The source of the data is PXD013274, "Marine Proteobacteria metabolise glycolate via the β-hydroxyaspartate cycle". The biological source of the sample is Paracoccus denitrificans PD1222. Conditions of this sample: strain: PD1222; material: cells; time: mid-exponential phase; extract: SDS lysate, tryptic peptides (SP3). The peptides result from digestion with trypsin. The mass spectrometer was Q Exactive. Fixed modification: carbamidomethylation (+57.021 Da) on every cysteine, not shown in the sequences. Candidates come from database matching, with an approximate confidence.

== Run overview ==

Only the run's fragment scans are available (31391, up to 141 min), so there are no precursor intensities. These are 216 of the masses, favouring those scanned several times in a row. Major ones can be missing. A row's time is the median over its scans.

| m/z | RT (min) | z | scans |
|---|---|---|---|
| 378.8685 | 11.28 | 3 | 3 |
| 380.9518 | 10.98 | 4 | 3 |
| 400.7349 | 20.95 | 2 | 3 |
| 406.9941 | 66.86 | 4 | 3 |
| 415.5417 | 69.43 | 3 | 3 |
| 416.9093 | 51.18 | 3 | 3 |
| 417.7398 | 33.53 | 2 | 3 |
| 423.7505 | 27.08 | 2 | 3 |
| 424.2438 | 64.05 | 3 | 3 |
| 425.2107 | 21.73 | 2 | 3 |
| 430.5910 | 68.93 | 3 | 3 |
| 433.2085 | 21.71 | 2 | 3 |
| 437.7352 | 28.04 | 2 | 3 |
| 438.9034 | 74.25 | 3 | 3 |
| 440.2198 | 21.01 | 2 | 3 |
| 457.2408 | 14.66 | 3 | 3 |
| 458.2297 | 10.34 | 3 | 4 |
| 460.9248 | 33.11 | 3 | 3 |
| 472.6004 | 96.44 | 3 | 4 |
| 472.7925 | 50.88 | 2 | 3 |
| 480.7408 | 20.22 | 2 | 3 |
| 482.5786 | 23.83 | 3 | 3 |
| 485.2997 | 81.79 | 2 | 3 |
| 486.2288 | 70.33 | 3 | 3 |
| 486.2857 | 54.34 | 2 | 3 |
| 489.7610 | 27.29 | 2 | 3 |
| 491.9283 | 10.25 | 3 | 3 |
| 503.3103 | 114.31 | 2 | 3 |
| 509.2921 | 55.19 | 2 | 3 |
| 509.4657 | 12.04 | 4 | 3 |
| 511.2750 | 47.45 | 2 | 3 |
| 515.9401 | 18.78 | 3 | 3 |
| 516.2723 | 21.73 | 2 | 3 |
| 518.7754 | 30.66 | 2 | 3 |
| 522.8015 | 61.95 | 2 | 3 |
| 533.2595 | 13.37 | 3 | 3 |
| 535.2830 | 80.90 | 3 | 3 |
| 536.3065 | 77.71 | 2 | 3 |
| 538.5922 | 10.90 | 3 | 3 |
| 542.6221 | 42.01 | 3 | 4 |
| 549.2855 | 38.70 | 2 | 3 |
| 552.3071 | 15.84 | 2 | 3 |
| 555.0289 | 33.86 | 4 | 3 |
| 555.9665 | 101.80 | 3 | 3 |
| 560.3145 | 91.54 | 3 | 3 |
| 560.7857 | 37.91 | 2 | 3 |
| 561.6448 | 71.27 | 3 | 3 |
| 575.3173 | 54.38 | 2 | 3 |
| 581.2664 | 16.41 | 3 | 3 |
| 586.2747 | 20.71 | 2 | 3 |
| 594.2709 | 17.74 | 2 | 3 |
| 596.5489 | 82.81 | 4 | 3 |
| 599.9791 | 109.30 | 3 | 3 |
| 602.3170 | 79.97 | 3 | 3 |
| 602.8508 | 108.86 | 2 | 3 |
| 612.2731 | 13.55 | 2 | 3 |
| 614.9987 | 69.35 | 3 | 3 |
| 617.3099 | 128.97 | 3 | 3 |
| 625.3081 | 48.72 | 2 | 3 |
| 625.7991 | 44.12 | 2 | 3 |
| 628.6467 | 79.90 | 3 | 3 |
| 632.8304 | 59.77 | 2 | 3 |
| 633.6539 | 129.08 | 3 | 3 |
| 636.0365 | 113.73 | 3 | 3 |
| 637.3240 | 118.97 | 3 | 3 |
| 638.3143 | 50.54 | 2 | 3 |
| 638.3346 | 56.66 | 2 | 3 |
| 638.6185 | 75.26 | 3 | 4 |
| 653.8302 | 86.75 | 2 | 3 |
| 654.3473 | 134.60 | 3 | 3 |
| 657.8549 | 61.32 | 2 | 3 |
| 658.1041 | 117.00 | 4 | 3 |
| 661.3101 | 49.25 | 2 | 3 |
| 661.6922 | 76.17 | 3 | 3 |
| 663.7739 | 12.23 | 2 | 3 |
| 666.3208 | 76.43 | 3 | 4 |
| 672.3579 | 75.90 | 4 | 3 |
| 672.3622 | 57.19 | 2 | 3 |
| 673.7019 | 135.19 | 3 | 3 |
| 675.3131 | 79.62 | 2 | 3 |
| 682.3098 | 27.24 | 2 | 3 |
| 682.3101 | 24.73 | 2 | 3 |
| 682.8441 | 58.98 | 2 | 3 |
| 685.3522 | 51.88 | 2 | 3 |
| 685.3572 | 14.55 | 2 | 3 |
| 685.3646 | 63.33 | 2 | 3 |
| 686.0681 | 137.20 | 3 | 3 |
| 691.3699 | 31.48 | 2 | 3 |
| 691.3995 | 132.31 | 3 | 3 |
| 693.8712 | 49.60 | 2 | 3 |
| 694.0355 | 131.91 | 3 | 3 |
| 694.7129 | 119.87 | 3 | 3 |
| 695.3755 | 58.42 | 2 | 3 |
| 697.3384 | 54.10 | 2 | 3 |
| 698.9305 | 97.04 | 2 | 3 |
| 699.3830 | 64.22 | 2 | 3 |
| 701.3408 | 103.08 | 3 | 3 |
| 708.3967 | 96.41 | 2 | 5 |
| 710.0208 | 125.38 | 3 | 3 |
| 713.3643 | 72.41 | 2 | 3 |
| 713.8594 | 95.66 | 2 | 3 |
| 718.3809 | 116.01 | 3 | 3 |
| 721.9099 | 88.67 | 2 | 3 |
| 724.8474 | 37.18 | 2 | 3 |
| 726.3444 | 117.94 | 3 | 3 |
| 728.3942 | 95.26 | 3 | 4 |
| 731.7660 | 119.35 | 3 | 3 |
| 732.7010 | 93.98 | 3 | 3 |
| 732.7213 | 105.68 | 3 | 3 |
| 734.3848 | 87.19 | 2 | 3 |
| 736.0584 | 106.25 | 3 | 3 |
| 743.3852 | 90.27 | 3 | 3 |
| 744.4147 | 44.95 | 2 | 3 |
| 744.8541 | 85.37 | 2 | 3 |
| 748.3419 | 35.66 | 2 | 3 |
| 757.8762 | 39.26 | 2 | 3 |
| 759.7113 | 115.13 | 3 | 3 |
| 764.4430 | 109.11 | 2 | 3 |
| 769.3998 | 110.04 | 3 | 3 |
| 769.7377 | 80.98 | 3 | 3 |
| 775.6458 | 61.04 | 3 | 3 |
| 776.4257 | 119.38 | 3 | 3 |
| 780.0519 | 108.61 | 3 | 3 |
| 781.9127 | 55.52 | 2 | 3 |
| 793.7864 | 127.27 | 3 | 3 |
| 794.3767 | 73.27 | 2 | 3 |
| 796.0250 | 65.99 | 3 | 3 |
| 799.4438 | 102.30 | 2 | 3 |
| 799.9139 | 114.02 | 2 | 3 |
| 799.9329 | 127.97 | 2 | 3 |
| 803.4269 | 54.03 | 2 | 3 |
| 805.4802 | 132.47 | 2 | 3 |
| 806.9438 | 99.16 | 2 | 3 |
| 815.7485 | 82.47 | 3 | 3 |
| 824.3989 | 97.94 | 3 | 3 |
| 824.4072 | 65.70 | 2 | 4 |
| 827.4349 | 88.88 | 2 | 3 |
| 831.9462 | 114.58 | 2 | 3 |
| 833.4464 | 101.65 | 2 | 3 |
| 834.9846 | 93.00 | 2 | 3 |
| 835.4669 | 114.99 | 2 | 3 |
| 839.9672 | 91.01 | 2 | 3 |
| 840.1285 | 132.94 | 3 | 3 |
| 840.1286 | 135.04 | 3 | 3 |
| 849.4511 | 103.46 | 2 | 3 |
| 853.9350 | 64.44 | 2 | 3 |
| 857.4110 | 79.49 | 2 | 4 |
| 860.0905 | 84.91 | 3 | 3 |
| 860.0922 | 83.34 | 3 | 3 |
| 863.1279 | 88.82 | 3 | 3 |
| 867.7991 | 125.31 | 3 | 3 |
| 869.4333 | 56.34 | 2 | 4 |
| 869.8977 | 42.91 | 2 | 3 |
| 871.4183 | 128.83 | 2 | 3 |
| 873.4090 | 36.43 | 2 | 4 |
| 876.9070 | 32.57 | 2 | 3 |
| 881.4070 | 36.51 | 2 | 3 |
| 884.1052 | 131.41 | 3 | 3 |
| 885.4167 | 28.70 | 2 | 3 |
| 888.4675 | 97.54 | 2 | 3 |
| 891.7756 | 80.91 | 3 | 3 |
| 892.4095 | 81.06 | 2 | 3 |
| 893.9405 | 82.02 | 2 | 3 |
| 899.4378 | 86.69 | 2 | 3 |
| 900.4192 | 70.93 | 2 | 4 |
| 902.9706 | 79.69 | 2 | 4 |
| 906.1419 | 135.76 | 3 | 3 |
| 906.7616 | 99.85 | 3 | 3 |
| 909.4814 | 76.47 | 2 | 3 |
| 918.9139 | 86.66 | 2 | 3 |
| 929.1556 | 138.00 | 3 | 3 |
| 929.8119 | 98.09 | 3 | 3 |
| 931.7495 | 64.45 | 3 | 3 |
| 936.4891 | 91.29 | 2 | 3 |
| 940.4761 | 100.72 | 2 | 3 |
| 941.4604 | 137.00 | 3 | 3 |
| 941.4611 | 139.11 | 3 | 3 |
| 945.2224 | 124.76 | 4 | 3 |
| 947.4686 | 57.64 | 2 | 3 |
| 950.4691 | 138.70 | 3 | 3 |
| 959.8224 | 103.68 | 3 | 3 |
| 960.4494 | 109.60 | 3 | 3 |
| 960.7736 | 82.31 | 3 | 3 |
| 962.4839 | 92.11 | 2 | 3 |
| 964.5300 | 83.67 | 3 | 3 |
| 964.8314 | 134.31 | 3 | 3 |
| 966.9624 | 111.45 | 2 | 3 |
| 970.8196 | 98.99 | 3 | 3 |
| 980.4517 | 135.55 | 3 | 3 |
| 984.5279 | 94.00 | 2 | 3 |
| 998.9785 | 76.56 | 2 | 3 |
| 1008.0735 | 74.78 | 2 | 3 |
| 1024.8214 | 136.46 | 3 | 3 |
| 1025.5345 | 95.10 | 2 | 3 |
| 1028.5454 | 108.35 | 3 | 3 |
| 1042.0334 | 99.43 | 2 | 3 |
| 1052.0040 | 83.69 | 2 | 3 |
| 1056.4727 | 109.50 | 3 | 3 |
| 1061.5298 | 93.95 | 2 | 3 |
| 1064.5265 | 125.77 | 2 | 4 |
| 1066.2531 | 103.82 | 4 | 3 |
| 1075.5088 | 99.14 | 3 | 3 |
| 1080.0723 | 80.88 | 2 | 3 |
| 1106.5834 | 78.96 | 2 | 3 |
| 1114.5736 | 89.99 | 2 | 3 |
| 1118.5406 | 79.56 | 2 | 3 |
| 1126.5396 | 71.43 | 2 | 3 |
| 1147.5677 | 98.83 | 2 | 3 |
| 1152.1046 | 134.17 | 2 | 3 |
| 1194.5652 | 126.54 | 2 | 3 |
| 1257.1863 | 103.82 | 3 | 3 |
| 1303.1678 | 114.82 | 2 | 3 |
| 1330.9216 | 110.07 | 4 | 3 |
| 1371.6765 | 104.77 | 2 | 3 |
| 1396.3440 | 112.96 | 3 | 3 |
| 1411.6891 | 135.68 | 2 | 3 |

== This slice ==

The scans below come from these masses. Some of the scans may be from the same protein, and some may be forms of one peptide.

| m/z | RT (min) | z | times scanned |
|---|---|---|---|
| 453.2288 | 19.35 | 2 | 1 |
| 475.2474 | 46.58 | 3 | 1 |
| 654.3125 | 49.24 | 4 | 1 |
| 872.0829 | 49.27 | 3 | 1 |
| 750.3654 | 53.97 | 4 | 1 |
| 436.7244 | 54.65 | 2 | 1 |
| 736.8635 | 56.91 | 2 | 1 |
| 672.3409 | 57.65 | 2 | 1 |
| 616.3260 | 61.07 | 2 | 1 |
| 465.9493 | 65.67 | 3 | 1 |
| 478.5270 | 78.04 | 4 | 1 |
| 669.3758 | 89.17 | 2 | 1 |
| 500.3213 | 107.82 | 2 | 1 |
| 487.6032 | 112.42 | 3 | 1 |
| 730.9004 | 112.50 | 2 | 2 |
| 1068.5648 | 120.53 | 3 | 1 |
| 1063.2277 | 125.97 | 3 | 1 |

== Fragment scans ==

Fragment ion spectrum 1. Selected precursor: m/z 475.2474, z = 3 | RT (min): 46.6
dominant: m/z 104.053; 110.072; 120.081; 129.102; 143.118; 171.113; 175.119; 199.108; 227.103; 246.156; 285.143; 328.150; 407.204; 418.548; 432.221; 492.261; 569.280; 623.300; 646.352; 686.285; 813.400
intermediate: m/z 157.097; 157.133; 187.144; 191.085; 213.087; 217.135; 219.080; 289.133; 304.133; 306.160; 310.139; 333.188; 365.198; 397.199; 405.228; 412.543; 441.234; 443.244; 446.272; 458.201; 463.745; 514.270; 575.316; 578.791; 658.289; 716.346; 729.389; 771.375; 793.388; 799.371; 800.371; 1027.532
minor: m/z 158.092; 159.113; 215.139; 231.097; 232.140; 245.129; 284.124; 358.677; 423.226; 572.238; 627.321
Rank 1: AVPETLPFHGEAR
Estimated confidence: 0.99
Runners-up: none
Source protein: DUF484 family protein (Pden_2500, A1B4Z3)
Assignments: 143.12 a_2 | 813.40 y_7 | 407.20 y_7^2 | 110.07 imm. H | 432.22 y_4 | 418.55 y_11^3 | 120.08 imm. F | 175.12 y_1 | 285.14 y_5^2 | 328.15 internal-PET | 246.16 y_2 | 569.28 y_5 | 171.11 b_2 | 441.23 internal-PETL | 310.14 internal-PET-H2O | 716.35 y_6 | 463.75 y_8^2 | 578.79 y_10^2 | 1027.53 y_9 | 514.27 y_9^2 | 158.09 y_1-NH3 | 358.68 y_6^2 | 627.32 y_11^2
Probably co-isolated: GVM(ox)AELTGR (2+), giving 157.10 b_2 | 232.14 y_2 | 304.13 b_3 | 333.19 y_3 | 446.27 y_4 | 575.32 y_5 | 646.35 y_6 | 793.39 y_7

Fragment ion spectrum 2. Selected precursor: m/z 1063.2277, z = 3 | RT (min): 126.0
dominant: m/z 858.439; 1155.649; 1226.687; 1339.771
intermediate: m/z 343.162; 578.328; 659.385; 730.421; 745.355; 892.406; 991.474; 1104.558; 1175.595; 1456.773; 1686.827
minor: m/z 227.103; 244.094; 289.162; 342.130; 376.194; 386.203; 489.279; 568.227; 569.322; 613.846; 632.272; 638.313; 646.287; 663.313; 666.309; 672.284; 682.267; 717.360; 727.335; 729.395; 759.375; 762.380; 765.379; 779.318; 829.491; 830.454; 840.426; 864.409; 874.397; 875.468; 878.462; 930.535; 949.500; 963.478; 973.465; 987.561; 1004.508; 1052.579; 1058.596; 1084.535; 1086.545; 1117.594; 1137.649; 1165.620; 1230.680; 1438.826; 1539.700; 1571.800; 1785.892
Rank 1: LVMESGGAIPEPEDGGPLVIAPAGTVAGLISGGR
Estimated confidence: 0.99
Runners-up: none
Source protein: DUF484 family protein (Pden_2500, A1B4Z3)
Assignments: 1155.65 y_13 | 858.44 b_9 | 1226.69 y_14 | 1339.77 y_15 | 745.36 b_8 | 730.42 y_8 | 578.33 y_13^2 | 659.39 y_7 | 987.56 y_11 | 840.43 b_9-H2O | 376.19 y_4 | 1165.62 y_25^2 | 613.85 y_14^2 | 1438.83 y_16 | 829.49 y_9 | 568.23 internal-PEPED | 1539.70 b_16 | 1084.54 b_11 | 289.16 y_3 | 1058.60 y_12 | 1052.58 y_23^2 | 489.28 y_5 | 717.36 a_8 | 930.54 y_10 | 342.13 internal-PED | 227.10 internal-PE | 569.32 y_13-H2O^2

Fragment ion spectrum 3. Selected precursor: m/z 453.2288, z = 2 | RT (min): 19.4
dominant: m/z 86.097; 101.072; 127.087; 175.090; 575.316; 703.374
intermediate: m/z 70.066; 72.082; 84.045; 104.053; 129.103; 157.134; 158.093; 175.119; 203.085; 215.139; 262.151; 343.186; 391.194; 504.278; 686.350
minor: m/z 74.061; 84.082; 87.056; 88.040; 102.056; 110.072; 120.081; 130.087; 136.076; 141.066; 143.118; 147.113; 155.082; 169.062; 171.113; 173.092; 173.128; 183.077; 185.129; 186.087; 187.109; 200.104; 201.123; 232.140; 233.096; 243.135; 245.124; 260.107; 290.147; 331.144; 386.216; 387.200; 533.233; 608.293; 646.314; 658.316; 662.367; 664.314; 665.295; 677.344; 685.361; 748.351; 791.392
Rank 1: AMQALESR
Estimated confidence: 0.99
Runners-up: none
Source protein: DUF484 family protein (Pden_2500, A1B4Z3)
Assignments: 86.10 imm. L/I | 175.09 a_2 | 101.07 imm. Q | 575.32 y_5 | 703.37 y_6 | 262.15 y_2 | 343.19 y_6-H2O^2 | 175.12 y_1 | 104.05 imm. M | 504.28 y_4 | 203.09 b_2 | 686.35 y_6-NH3 | 158.09 y_1-NH3 | 84.05 imm. E-H2O | 391.19 y_3 | 215.14 internal-LE-CO | 157.13 internal-AL-CO | 185.13 internal-AL | 243.14 internal-LE | 102.06 imm. E | 260.11 internal-MQ | 331.14 b_3 | 685.36 y_6-H2O | 200.10 internal-QA | 245.12 y_2-NH3

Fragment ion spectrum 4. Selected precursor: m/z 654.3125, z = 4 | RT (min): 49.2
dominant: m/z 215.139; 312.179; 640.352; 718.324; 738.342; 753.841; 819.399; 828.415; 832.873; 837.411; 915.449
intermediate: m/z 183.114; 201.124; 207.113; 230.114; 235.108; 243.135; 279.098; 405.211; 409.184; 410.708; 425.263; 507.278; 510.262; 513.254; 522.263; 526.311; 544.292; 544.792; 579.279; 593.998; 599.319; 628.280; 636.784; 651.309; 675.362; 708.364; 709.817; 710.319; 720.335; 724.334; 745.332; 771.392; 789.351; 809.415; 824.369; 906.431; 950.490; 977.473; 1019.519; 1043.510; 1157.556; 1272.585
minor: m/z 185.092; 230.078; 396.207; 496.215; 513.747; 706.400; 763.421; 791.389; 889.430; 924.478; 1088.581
Rank 1: LEAAHESVISAAYDNQSGMNTIHR
Estimated confidence: 0.99
Runners-up: none
Source protein: DUF484 family protein (Pden_2500, A1B4Z3)
Assignments: 915.45 y_8 | 837.41 b_8 | 819.40 b_8-H2O | 828.42 y_7 | 312.18 y_2 | 718.32 y_12^2 | 832.87 y_15^2 | 738.34 b_7 | 753.84 y_13^2 | 215.14 a_2 | 640.35 y_5 | 230.11 internal-SAA | 243.14 b_2 | 720.34 b_7-H2O | 950.49 b_9 | 651.31 b_6 | 636.78 y_11^2 | 526.31 y_4 | 207.11 internal-AY-CO | 425.26 y_3 | 579.28 y_10^2 | 1043.51 y_9 | 1272.59 y_11 | 771.39 y_6 | 1019.52 b_10-H2O | 1157.56 y_10 | 522.26 b_5 | 789.35 y_14^2 | 745.33 y_13-NH3^2 | 510.26 b_10-H2O^2 | 628.28 y_11-NH3^2 | 809.42 a_8 | 279.10 internal-YD | 824.37 y_15-NH3^2 | 513.25 y_9-H2O^2 | 409.18 internal-EAAH | 710.32 y_12-NH3^2 iso1 | 235.11 internal-AY | 183.11 internal-IS-H2O | 709.82 y_12-NH3^2 | 201.12 internal-IS | 230.08 internal-DN | 513.75 y_9-NH3^2 | 889.43 y_16^2

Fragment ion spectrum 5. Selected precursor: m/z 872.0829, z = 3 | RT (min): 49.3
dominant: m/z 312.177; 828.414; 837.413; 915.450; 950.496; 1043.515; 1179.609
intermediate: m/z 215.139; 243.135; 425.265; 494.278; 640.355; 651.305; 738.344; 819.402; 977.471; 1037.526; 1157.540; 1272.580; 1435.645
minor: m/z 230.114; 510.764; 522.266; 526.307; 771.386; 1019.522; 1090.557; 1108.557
The same neutral mass as scan 4, in a different charge state and at about the same time. The peaks in common include scan 4's y_4, y_5, y_6, y_7, y_8, y_9, y_10 and y_11.
Rank 1: LEAAHESVISAAYDNQSGMNTIHR
Estimated confidence: 0.99
Runners-up: none
Source protein: DUF484 family protein (Pden_2500, A1B4Z3)
Assignments: 915.45 y_8 | 828.41 y_7 | 312.18 y_2 | 1179.61 b_12 | 950.50 b_9 | 837.41 b_8 | 1043.52 y_9 | 1157.54 y_10 | 1272.58 y_11 | 651.31 b_6 | 243.14 b_2 | 640.36 y_5 | 215.14 a_2 | 1037.53 b_10 | 1435.65 y_12 | 425.27 y_3 | 738.34 b_7 | 819.40 b_8-H2O | 1108.56 b_11 | 771.39 y_6 | 1019.52 b_10-H2O | 1090.56 b_11-H2O | 522.27 b_5 | 526.31 y_4 | 230.11 internal-SAA

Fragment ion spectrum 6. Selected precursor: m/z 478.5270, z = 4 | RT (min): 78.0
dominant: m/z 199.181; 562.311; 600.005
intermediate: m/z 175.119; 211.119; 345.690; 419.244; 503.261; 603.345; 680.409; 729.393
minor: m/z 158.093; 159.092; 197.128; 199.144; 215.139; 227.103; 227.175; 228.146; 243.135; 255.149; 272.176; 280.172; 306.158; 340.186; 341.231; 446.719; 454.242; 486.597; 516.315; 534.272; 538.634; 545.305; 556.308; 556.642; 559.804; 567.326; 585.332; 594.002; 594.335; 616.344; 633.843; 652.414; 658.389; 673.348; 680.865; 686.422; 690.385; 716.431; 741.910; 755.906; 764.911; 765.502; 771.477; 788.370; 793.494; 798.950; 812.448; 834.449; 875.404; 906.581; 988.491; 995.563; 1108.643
Rank 1: LLARPELILSDRDLMR
Estimated confidence: 0.99
Runners-up: none
Source protein: DUF484 family protein (Pden_2500, A1B4Z3)
Assignments: 562.31 y_14^3 | 600.01 y_15^3 | 199.18 a_2 | 729.39 y_12^2 | 175.12 y_1 | 345.69 y_5^2 | 503.26 y_8^2 | 680.41 b_6 | 419.24 y_3 | 793.49 b_7 | 875.40 y_7-NH3 | 227.18 b_2 | 228.15 internal-AR | 616.34 y_10^2 | 559.80 y_9^2 | 446.72 y_7^2 | 215.14 internal-EL-CO | 988.49 y_8-NH3 | 454.24 y_11^3 | 534.27 y_4 | 158.09 y_1-NH3 | 486.60 y_12^3 | 341.23 internal-LAR | 227.10 internal-PE | 652.41 a_6 | 538.63 y_13^3 | 680.87 y_11^2 | 788.37 y_6-NH3 | 765.50 a_7 | 834.45 y_14-NH3^2 | 306.16 y_2 | 906.58 b_8 | 243.14 internal-EL | 673.35 y_5-NH3 | 340.19 internal-PEL

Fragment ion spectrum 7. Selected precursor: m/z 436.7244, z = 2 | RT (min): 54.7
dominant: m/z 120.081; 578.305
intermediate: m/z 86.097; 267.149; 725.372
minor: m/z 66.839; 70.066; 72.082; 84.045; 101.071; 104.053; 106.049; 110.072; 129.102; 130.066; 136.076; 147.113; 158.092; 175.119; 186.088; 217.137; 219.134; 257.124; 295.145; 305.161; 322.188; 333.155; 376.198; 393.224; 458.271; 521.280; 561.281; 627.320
Rank 1: FFGQAFR
Estimated confidence: 0.99
Runners-up: none
Source protein: DUF484 family protein (Pden_2500, A1B4Z3)
Assignments: 120.08 imm. F | 578.31 y_5 | 267.15 a_2 | 725.37 y_6 | 175.12 y_1 | 393.22 y_3 | 295.15 b_2 | 521.28 y_4 | 101.07 imm. Q | 257.12 internal-GQA | 376.20 y_3-NH3 | 186.09 internal-GQ | 561.28 y_5-NH3 | 158.09 y_1-NH3 | 322.19 y_2 | 305.16 y_2-NH3 | 84.05 imm. Q-NH3 | 333.16 internal-FGQ

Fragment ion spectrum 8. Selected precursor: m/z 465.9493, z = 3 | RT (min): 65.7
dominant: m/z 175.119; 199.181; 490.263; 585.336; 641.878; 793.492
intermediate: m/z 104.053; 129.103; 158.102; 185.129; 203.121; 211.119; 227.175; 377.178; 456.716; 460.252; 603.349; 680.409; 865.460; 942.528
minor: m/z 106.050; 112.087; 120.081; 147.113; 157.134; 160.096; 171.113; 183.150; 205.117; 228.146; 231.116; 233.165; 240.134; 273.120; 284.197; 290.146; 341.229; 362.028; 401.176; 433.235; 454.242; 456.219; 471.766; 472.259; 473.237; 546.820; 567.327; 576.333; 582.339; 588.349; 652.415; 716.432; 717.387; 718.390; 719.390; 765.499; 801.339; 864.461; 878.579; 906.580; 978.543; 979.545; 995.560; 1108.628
Against scan 6, the neutral mass is about 515.25 Da lighter. The peaks in common include scan 6's b_2, b_6, b_7, b_8 and y_1. Moved by the same mass, divided by the ion's charge: scan 6's y_12^2 to 471.77 (y_8^2 here).
Rank 1: LLARPELILSDR
Estimated confidence: 0.99
Runners-up: none
Source protein: DUF484 family protein (Pden_2500, A1B4Z3)
Assignments: 585.34 y_10^2 | 641.88 y_11^2 | 490.26 y_4 | 199.18 a_2 | 175.12 y_1 | 793.49 b_7 | 680.41 b_6 | 377.18 y_3 | 942.53 y_8 | 603.35 y_5 | 227.18 b_2 | 185.13 internal-LA | 157.13 internal-LA-CO | 906.58 b_8 | 228.15 internal-AR | 454.24 internal-ARPE | 716.43 y_6 | 471.77 y_8^2 | 765.50 a_7 | 878.58 a_8 | 112.09 imm. R-NH3 | 652.42 a_6 | 273.12 y_2-NH3 | 290.15 y_2 | 576.33 y_10-H2O^2 | 473.24 y_4-NH3 | 341.23 internal-LAR
Probably co-isolated: MVALIFEKPSTR (3+), giving 231.12 b_2 | 460.25 y_4 | 588.35 y_5 | 717.39 y_6 | 864.46 y_7

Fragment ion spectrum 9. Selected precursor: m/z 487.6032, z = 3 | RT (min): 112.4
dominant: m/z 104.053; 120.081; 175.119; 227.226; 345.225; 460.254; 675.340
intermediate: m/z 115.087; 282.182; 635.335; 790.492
Rank 1: FPALLLMGSADIGR
Estimated confidence: 0.90
Runners-up: none
Source protein: DUF484 family protein (Pden_2500, A1B4Z3)
Assignments: 120.08 imm. F | 104.05 imm. M | 675.34 y_7 | 345.23 y_3 | 460.25 y_4 | 175.12 y_1 | 282.18 internal-PAL

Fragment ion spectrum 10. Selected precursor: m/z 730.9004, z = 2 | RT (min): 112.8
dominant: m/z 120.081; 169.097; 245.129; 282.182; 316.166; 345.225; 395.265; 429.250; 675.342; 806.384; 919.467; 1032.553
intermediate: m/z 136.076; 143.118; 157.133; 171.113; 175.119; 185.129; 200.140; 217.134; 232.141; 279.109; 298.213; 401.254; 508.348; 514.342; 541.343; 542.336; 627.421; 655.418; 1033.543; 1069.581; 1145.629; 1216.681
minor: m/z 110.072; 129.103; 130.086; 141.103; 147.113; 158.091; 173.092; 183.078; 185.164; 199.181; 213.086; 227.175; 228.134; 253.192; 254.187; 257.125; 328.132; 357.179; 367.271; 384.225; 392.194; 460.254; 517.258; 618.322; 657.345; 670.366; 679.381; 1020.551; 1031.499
The same neutral mass as scan 9, at another charge and at about the same time. Recurring here: scan 9's y_1, y_3, y_4 and y_7.
Rank 1: FPALLLMGSADIGR
Estimated confidence: 0.99
Runners-up: none
Source protein: DUF484 family protein (Pden_2500, A1B4Z3)
Assignments: 919.47 y_9 | 806.38 y_8 | 675.34 y_7 | 1032.55 y_10 | 282.18 internal-PAL | 316.17 b_3 | 345.23 y_3 | 120.08 imm. F | 245.13 b_2 | 169.10 internal-PA | 395.27 internal-PALL | 429.25 b_4 | 175.12 y_1 | 217.13 a_2 | 401.25 a_4 | 1216.68 y_12 | 143.12 internal-IG-CO | 542.34 b_5 | 514.34 a_5 | 185.13 internal-AL | 1145.63 y_11 | 508.35 internal-PALLL | 171.11 internal-IG | 232.14 y_2 | 298.21 internal-ALL | 157.13 internal-AL-CO | 655.42 b_6 | 627.42 a_6 | 227.18 internal-LL | 618.32 y_6 | 199.18 internal-LL-CO | 460.25 y_4 | 141.10 internal-PA-CO | 158.09 y_1-NH3 | 357.18 internal-ADIG

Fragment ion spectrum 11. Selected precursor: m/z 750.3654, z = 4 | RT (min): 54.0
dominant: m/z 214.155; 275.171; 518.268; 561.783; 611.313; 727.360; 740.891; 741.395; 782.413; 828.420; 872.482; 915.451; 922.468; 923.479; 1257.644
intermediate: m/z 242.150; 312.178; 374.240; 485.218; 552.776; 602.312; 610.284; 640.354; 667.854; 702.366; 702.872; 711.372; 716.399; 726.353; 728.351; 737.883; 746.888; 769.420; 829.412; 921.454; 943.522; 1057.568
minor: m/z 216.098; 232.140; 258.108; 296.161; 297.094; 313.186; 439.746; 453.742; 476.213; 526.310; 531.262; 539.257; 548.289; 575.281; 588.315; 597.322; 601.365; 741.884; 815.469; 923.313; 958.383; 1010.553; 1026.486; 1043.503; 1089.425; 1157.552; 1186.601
Relative to scan 5, the neutral mass is about 384.21 Da heavier. The peaks in common include that scan's y_2, y_4, y_5, y_7, y_8, y_9 and y_10.
Rank 1: LDRLEAAHESVISAAYDNQSGMNTIHR
Estimated confidence: 0.99
Runners-up: none
Source protein: DUF484 family protein (Pden_2500, A1B4Z3)
Assignments: 915.45 y_8 | 561.78 b_10^2 | 611.31 b_11^2 | 828.42 y_7 | 518.27 b_9^2 | 782.41 b_15^2 | 769.42 b_7 | 312.18 y_2 | 702.87 b_13-NH3^2 | 640.35 y_5 | 602.31 b_11-H2O^2 | 711.37 b_13^2 | 552.78 b_10-H2O^2 | 737.88 b_14-H2O^2 | 667.85 b_12^2 | 702.37 b_13-H2O^2 | 746.89 b_14^2 | 921.45 b_17^2 | 1157.55 y_10 | 453.74 b_8^2 | 526.31 y_4 | 1026.49 y_9-NH3 | 1043.50 y_9
Probably co-isolated: QIAENAGVDGAVVAGK (2+), giving 242.15 b_2 | 275.17 y_3 | 313.19 b_3 | 374.24 y_4 | 601.37 y_7 | 716.40 y_8 | 815.47 y_9 | 872.48 y_10 | 943.52 y_11 | 1057.57 y_12 | 1186.60 y_13 | 1257.64 y_14

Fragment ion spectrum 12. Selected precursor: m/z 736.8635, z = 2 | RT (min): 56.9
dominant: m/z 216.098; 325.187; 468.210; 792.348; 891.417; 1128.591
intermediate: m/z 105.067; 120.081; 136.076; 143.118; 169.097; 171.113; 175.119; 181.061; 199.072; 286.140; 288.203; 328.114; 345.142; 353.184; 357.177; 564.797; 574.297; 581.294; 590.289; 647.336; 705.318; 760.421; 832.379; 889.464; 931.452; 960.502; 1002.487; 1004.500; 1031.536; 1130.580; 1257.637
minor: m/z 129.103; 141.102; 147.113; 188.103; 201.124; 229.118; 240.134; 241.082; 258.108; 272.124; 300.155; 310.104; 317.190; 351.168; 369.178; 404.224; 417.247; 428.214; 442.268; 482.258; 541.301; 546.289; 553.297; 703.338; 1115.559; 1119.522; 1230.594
Rank 1: SQEPAAELTEEIR
Estimated confidence: 0.99
Runners-up: none
Source protein: DUF484 family protein (Pden_2500, A1B4Z3)
Assignments: 216.10 b_2 | 1128.59 y_10 | 345.14 b_3 | 760.42 y_6 | 960.50 y_8 | 1257.64 y_11 | 889.46 y_7 | 175.12 y_1 | 647.34 y_5 | 564.80 y_10^2 | 199.07 b_2-NH3 | 288.20 y_2 | 1031.54 y_9 | 328.11 b_3-NH3 | 240.13 internal-PAA | 369.18 internal-EPAA | 188.10 a_2 | 417.25 y_3 | 546.29 y_4 | 482.26 internal-PAAEL | 272.12 internal-AAE

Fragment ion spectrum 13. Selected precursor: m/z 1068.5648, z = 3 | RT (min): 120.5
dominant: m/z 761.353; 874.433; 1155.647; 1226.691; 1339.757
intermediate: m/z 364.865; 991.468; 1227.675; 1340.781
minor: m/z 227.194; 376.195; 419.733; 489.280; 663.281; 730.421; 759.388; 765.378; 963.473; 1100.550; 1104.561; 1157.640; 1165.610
Against scan 2, this peptide measures about 16.01 Da heavier. Shared peaks include scan 2's y_4, y_5, y_8, y_13, y_14, y_15 and y_25^2. Moved by the same mass: scan 2's b_8 to 761.35, b_9 to 874.43.
Rank 1: LVM(ox)ESGGAIPEPEDGGPLVIAPAGTVAGLISGGR
Estimated confidence: 0.90
Runners-up: none
Source protein: DUF484 family protein (Pden_2500, A1B4Z3)
Assignments: 1155.65 y_13 | 874.43 b_9 | 761.35 b_8 | 1339.76 y_15 | 1226.69 y_14 | 730.42 y_8 | 1165.61 y_25^2 | 376.20 y_4 | 489.28 y_5

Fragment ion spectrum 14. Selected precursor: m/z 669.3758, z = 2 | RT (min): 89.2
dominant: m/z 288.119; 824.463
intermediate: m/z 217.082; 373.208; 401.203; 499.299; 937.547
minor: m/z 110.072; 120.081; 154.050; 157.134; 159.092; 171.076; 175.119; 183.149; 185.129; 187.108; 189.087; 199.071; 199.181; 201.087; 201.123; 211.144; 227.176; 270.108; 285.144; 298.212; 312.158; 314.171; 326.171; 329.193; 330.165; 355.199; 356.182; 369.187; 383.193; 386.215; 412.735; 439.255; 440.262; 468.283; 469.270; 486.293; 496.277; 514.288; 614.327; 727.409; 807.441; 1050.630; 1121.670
Rank 1: SEALLPIDLGPGR
Estimated confidence: 0.99
Runners-up: none
Source protein: DUF484 family protein (Pden_2500, A1B4Z3)
Assignments: 824.46 y_8 | 288.12 b_3 | 401.20 b_4 | 217.08 b_2 | 499.30 y_5 | 937.55 y_9 | 373.21 a_4 | 412.74 y_8^2 | 185.13 internal-AL | 383.19 b_4-H2O | 189.09 a_2 | 386.22 y_4 | 486.29 a_5 | 614.33 y_6 | 270.11 b_3-H2O | 1050.63 y_10 | 496.28 b_5-H2O | 514.29 b_5 | 157.13 internal-AL-CO | 1121.67 y_11 | 183.15 internal-LP-CO | 727.41 y_7 | 175.12 y_1 | 326.17 internal-PID | 329.19 y_3 | 201.09 internal-EA | 298.21 internal-ALL | 807.44 y_8-NH3 | 211.14 internal-LP | 314.17 internal-EAL | 199.18 internal-LL-CO | 439.26 internal-LPID | 369.19 y_4-NH3 | 355.20 y_7-H2O^2 | 227.18 internal-LL | 199.07 b_2-H2O

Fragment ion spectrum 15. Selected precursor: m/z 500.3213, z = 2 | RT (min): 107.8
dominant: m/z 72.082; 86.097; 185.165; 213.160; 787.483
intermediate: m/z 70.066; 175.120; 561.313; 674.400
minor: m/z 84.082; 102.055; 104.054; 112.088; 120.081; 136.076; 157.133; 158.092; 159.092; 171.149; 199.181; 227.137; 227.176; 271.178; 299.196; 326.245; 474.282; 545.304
Rank 1: LVLISWLR
Estimated confidence: 0.99
Runners-up: none
Source protein: DUF484 family protein (Pden_2500, A1B4Z3)
Assignments: 86.10 imm. L/I | 185.17 a_2 | 72.08 imm. V | 787.48 y_6 | 213.16 b_2 | 561.31 y_4 | 674.40 y_5 | 175.12 y_1 | 199.18 internal-LI-CO | 271.18 y_2-NH3 | 326.25 b_3 | 112.09 imm. R-NH3 | 227.18 internal-LI | 474.28 y_3 | 159.09 imm. W | 158.09 y_1-NH3

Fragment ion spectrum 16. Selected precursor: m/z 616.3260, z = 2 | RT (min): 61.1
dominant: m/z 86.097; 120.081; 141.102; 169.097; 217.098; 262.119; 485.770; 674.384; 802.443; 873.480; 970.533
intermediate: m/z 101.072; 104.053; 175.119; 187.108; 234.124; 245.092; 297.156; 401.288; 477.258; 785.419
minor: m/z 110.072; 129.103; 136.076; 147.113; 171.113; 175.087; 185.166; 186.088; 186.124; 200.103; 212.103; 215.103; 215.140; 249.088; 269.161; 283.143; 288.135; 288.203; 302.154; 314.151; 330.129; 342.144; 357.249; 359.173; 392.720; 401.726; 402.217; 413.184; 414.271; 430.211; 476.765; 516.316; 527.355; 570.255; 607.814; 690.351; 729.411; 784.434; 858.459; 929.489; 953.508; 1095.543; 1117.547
Rank 1: FNPAQGTDLLR
Estimated confidence: 0.99
Runners-up: none
Source protein: DUF484 family protein (Pden_2500, A1B4Z3)
Assignments: 120.08 imm. F | 970.53 y_9 | 485.77 y_9^2 | 674.38 y_6 | 802.44 y_7 | 262.12 b_2 | 86.10 imm. L/I | 873.48 y_8 | 169.10 internal-PA | 141.10 internal-PA-CO | 297.16 internal-PAQ | 245.09 b_2-NH3 | 175.12 y_1 | 785.42 y_7-NH3 | 401.29 y_3 | 101.07 imm. Q | 477.26 y_9-NH3^2 | 234.12 a_2 | 392.72 y_7-H2O^2 | 784.43 y_7-H2O | 516.32 y_4 | 342.14 b_3-NH3 | 288.20 y_2 | 413.18 b_4-NH3 | 212.10 internal-NP | 283.14 internal-NPA | 401.73 y_7^2 | 476.77 y_9-H2O^2 | 402.22 a_4 | 607.81 precursor-NH3^2 | 430.21 b_4 | 570.26 internal-PAQGTD | 359.17 b_3 | 953.51 y_9-NH3 | 186.09 internal-QG | 200.10 internal-AQ

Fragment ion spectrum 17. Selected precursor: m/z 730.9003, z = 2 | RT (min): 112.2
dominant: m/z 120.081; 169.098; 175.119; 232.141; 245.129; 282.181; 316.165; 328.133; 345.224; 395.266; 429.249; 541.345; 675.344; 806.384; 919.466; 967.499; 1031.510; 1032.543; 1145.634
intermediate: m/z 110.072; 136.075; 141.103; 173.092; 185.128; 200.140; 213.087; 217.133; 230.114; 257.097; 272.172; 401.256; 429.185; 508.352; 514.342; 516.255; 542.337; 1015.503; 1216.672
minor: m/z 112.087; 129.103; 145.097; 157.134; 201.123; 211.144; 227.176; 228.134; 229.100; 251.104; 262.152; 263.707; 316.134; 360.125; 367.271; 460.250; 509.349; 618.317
The same precursor as scan 10. Recurring here: scan 10's y_4, y_6, y_7, y_8, y_9, y_10, y_11 and y_12.
Rank 1: FPALLLMGSADIGR
Estimated confidence: 0.99
Runners-up: none
Source protein: DUF484 family protein (Pden_2500, A1B4Z3)
Assignments: 806.38 y_8 | 919.47 y_9 | 1032.54 y_10 | 120.08 imm. F | 675.34 y_7 | 282.18 internal-PAL | 316.17 b_3 | 345.22 y_3 | 429.25 b_4 | 175.12 y_1 | 232.14 y_2 | 245.13 b_2 | 169.10 internal-PA | 395.27 internal-PALL | 1145.63 y_11 | 217.13 a_2 | 401.26 a_4 | 542.34 b_5 | 141.10 internal-PA-CO | 508.35 internal-PALLL | 185.13 internal-AL | 1216.67 y_12 | 514.34 a_5 | 157.13 internal-AL-CO | 227.18 internal-LL | 460.25 y_4 | 618.32 y_6 | 112.09 imm. R-NH3

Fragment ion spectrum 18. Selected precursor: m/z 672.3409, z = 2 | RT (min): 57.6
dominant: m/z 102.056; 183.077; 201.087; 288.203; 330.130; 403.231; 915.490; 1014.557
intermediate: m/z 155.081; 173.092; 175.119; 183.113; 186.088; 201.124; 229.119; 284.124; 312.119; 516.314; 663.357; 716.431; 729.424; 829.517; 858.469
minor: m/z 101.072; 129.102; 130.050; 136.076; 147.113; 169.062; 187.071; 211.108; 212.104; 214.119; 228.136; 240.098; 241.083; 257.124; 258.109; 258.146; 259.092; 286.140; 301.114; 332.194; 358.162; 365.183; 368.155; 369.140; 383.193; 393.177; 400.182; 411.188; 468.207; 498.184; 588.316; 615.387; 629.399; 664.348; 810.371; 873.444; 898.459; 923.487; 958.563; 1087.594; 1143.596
Rank 1: EAEVGENVIDIR
Estimated confidence: 0.99
Runners-up: none
Source protein: DUF484 family protein (Pden_2500, A1B4Z3)
Assignments: 915.49 y_8 | 288.20 y_2 | 330.13 b_3 | 102.06 a_1 | 201.09 b_2 | 183.08 b_2-H2O | 403.23 y_3 | 1014.56 y_9 | 173.09 a_2 | 312.12 b_3-H2O | 729.42 y_6 | 516.31 y_4 | 175.12 y_1 | 201.12 internal-EV-CO | 858.47 y_7 | 229.12 internal-EV | 1143.60 y_10 | 615.39 y_5 | 187.07 internal-GE | 400.18 internal-VGEN | 411.19 b_4-H2O | 898.46 y_8-NH3 | 301.11 internal-GEN | 468.21 b_5-H2O | 169.06 internal-GE-H2O | 211.11 internal-EV-H2O | 286.14 internal-EVG | 214.12 internal-NV
Probably co-isolated: QGAEELSLIAGQK (2+), giving 147.11 y_1 | 186.09 b_2 | 257.12 b_3 | 332.19 y_3 | 629.40 y_6 | 716.43 y_7 | 829.52 y_8 | 958.56 y_9 | 1087.59 y_10

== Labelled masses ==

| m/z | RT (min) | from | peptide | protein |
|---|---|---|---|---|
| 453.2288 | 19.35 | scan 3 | AMQALESR | DUF484 family protein (A1B4Z3) |
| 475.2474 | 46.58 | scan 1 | AVPETLPFHGEAR | DUF484 family protein (A1B4Z3) |
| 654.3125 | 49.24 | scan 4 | LEAAHESVISAAYDNQSGMNTIHR | DUF484 family protein (A1B4Z3) |
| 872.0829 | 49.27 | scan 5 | LEAAHESVISAAYDNQSGMNTIHR | DUF484 family protein (A1B4Z3) |
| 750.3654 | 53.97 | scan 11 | LDRLEAAHESVISAAYDNQSGMNTIHR | DUF484 family protein (A1B4Z3) |
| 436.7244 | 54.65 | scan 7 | FFGQAFR | DUF484 family protein (A1B4Z3) |
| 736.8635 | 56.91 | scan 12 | SQEPAAELTEEIR | DUF484 family protein (A1B4Z3) |
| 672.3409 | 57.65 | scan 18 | EAEVGENVIDIR | DUF484 family protein (A1B4Z3) |
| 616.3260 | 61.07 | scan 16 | FNPAQGTDLLR | DUF484 family protein (A1B4Z3) |
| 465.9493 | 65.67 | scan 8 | LLARPELILSDR | DUF484 family protein (A1B4Z3) |
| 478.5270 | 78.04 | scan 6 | LLARPELILSDRDLMR | DUF484 family protein (A1B4Z3) |
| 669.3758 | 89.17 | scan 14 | SEALLPIDLGPGR | DUF484 family protein (A1B4Z3) |
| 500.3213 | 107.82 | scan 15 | LVLISWLR | DUF484 family protein (A1B4Z3) |
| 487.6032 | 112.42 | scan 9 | FPALLLMGSADIGR | DUF484 family protein (A1B4Z3) |
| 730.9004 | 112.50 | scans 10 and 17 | FPALLLMGSADIGR | DUF484 family protein (A1B4Z3) |
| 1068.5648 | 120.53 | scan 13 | LVM(ox)ESGGAIPEPEDGGPLVIAPAGTVAGLISGGR | DUF484 family protein (A1B4Z3) |
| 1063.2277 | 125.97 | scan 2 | LVMESGGAIPEPEDGGPLVIAPAGTVAGLISGGR | DUF484 family protein (A1B4Z3) |

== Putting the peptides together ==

- Scans 1, 2, 3, 4, 5, 6, 7, 8, 9, 10, 11, 12, 13, 14, 15, 16, 17 and 18: 14 peptides of DUF484 family protein (Pden_2500, A1B4Z3). These scans cover residues 2-14, 17-32, 39-50, 53-87, 120-153, 166-178 and 183-235 of its 236 residues.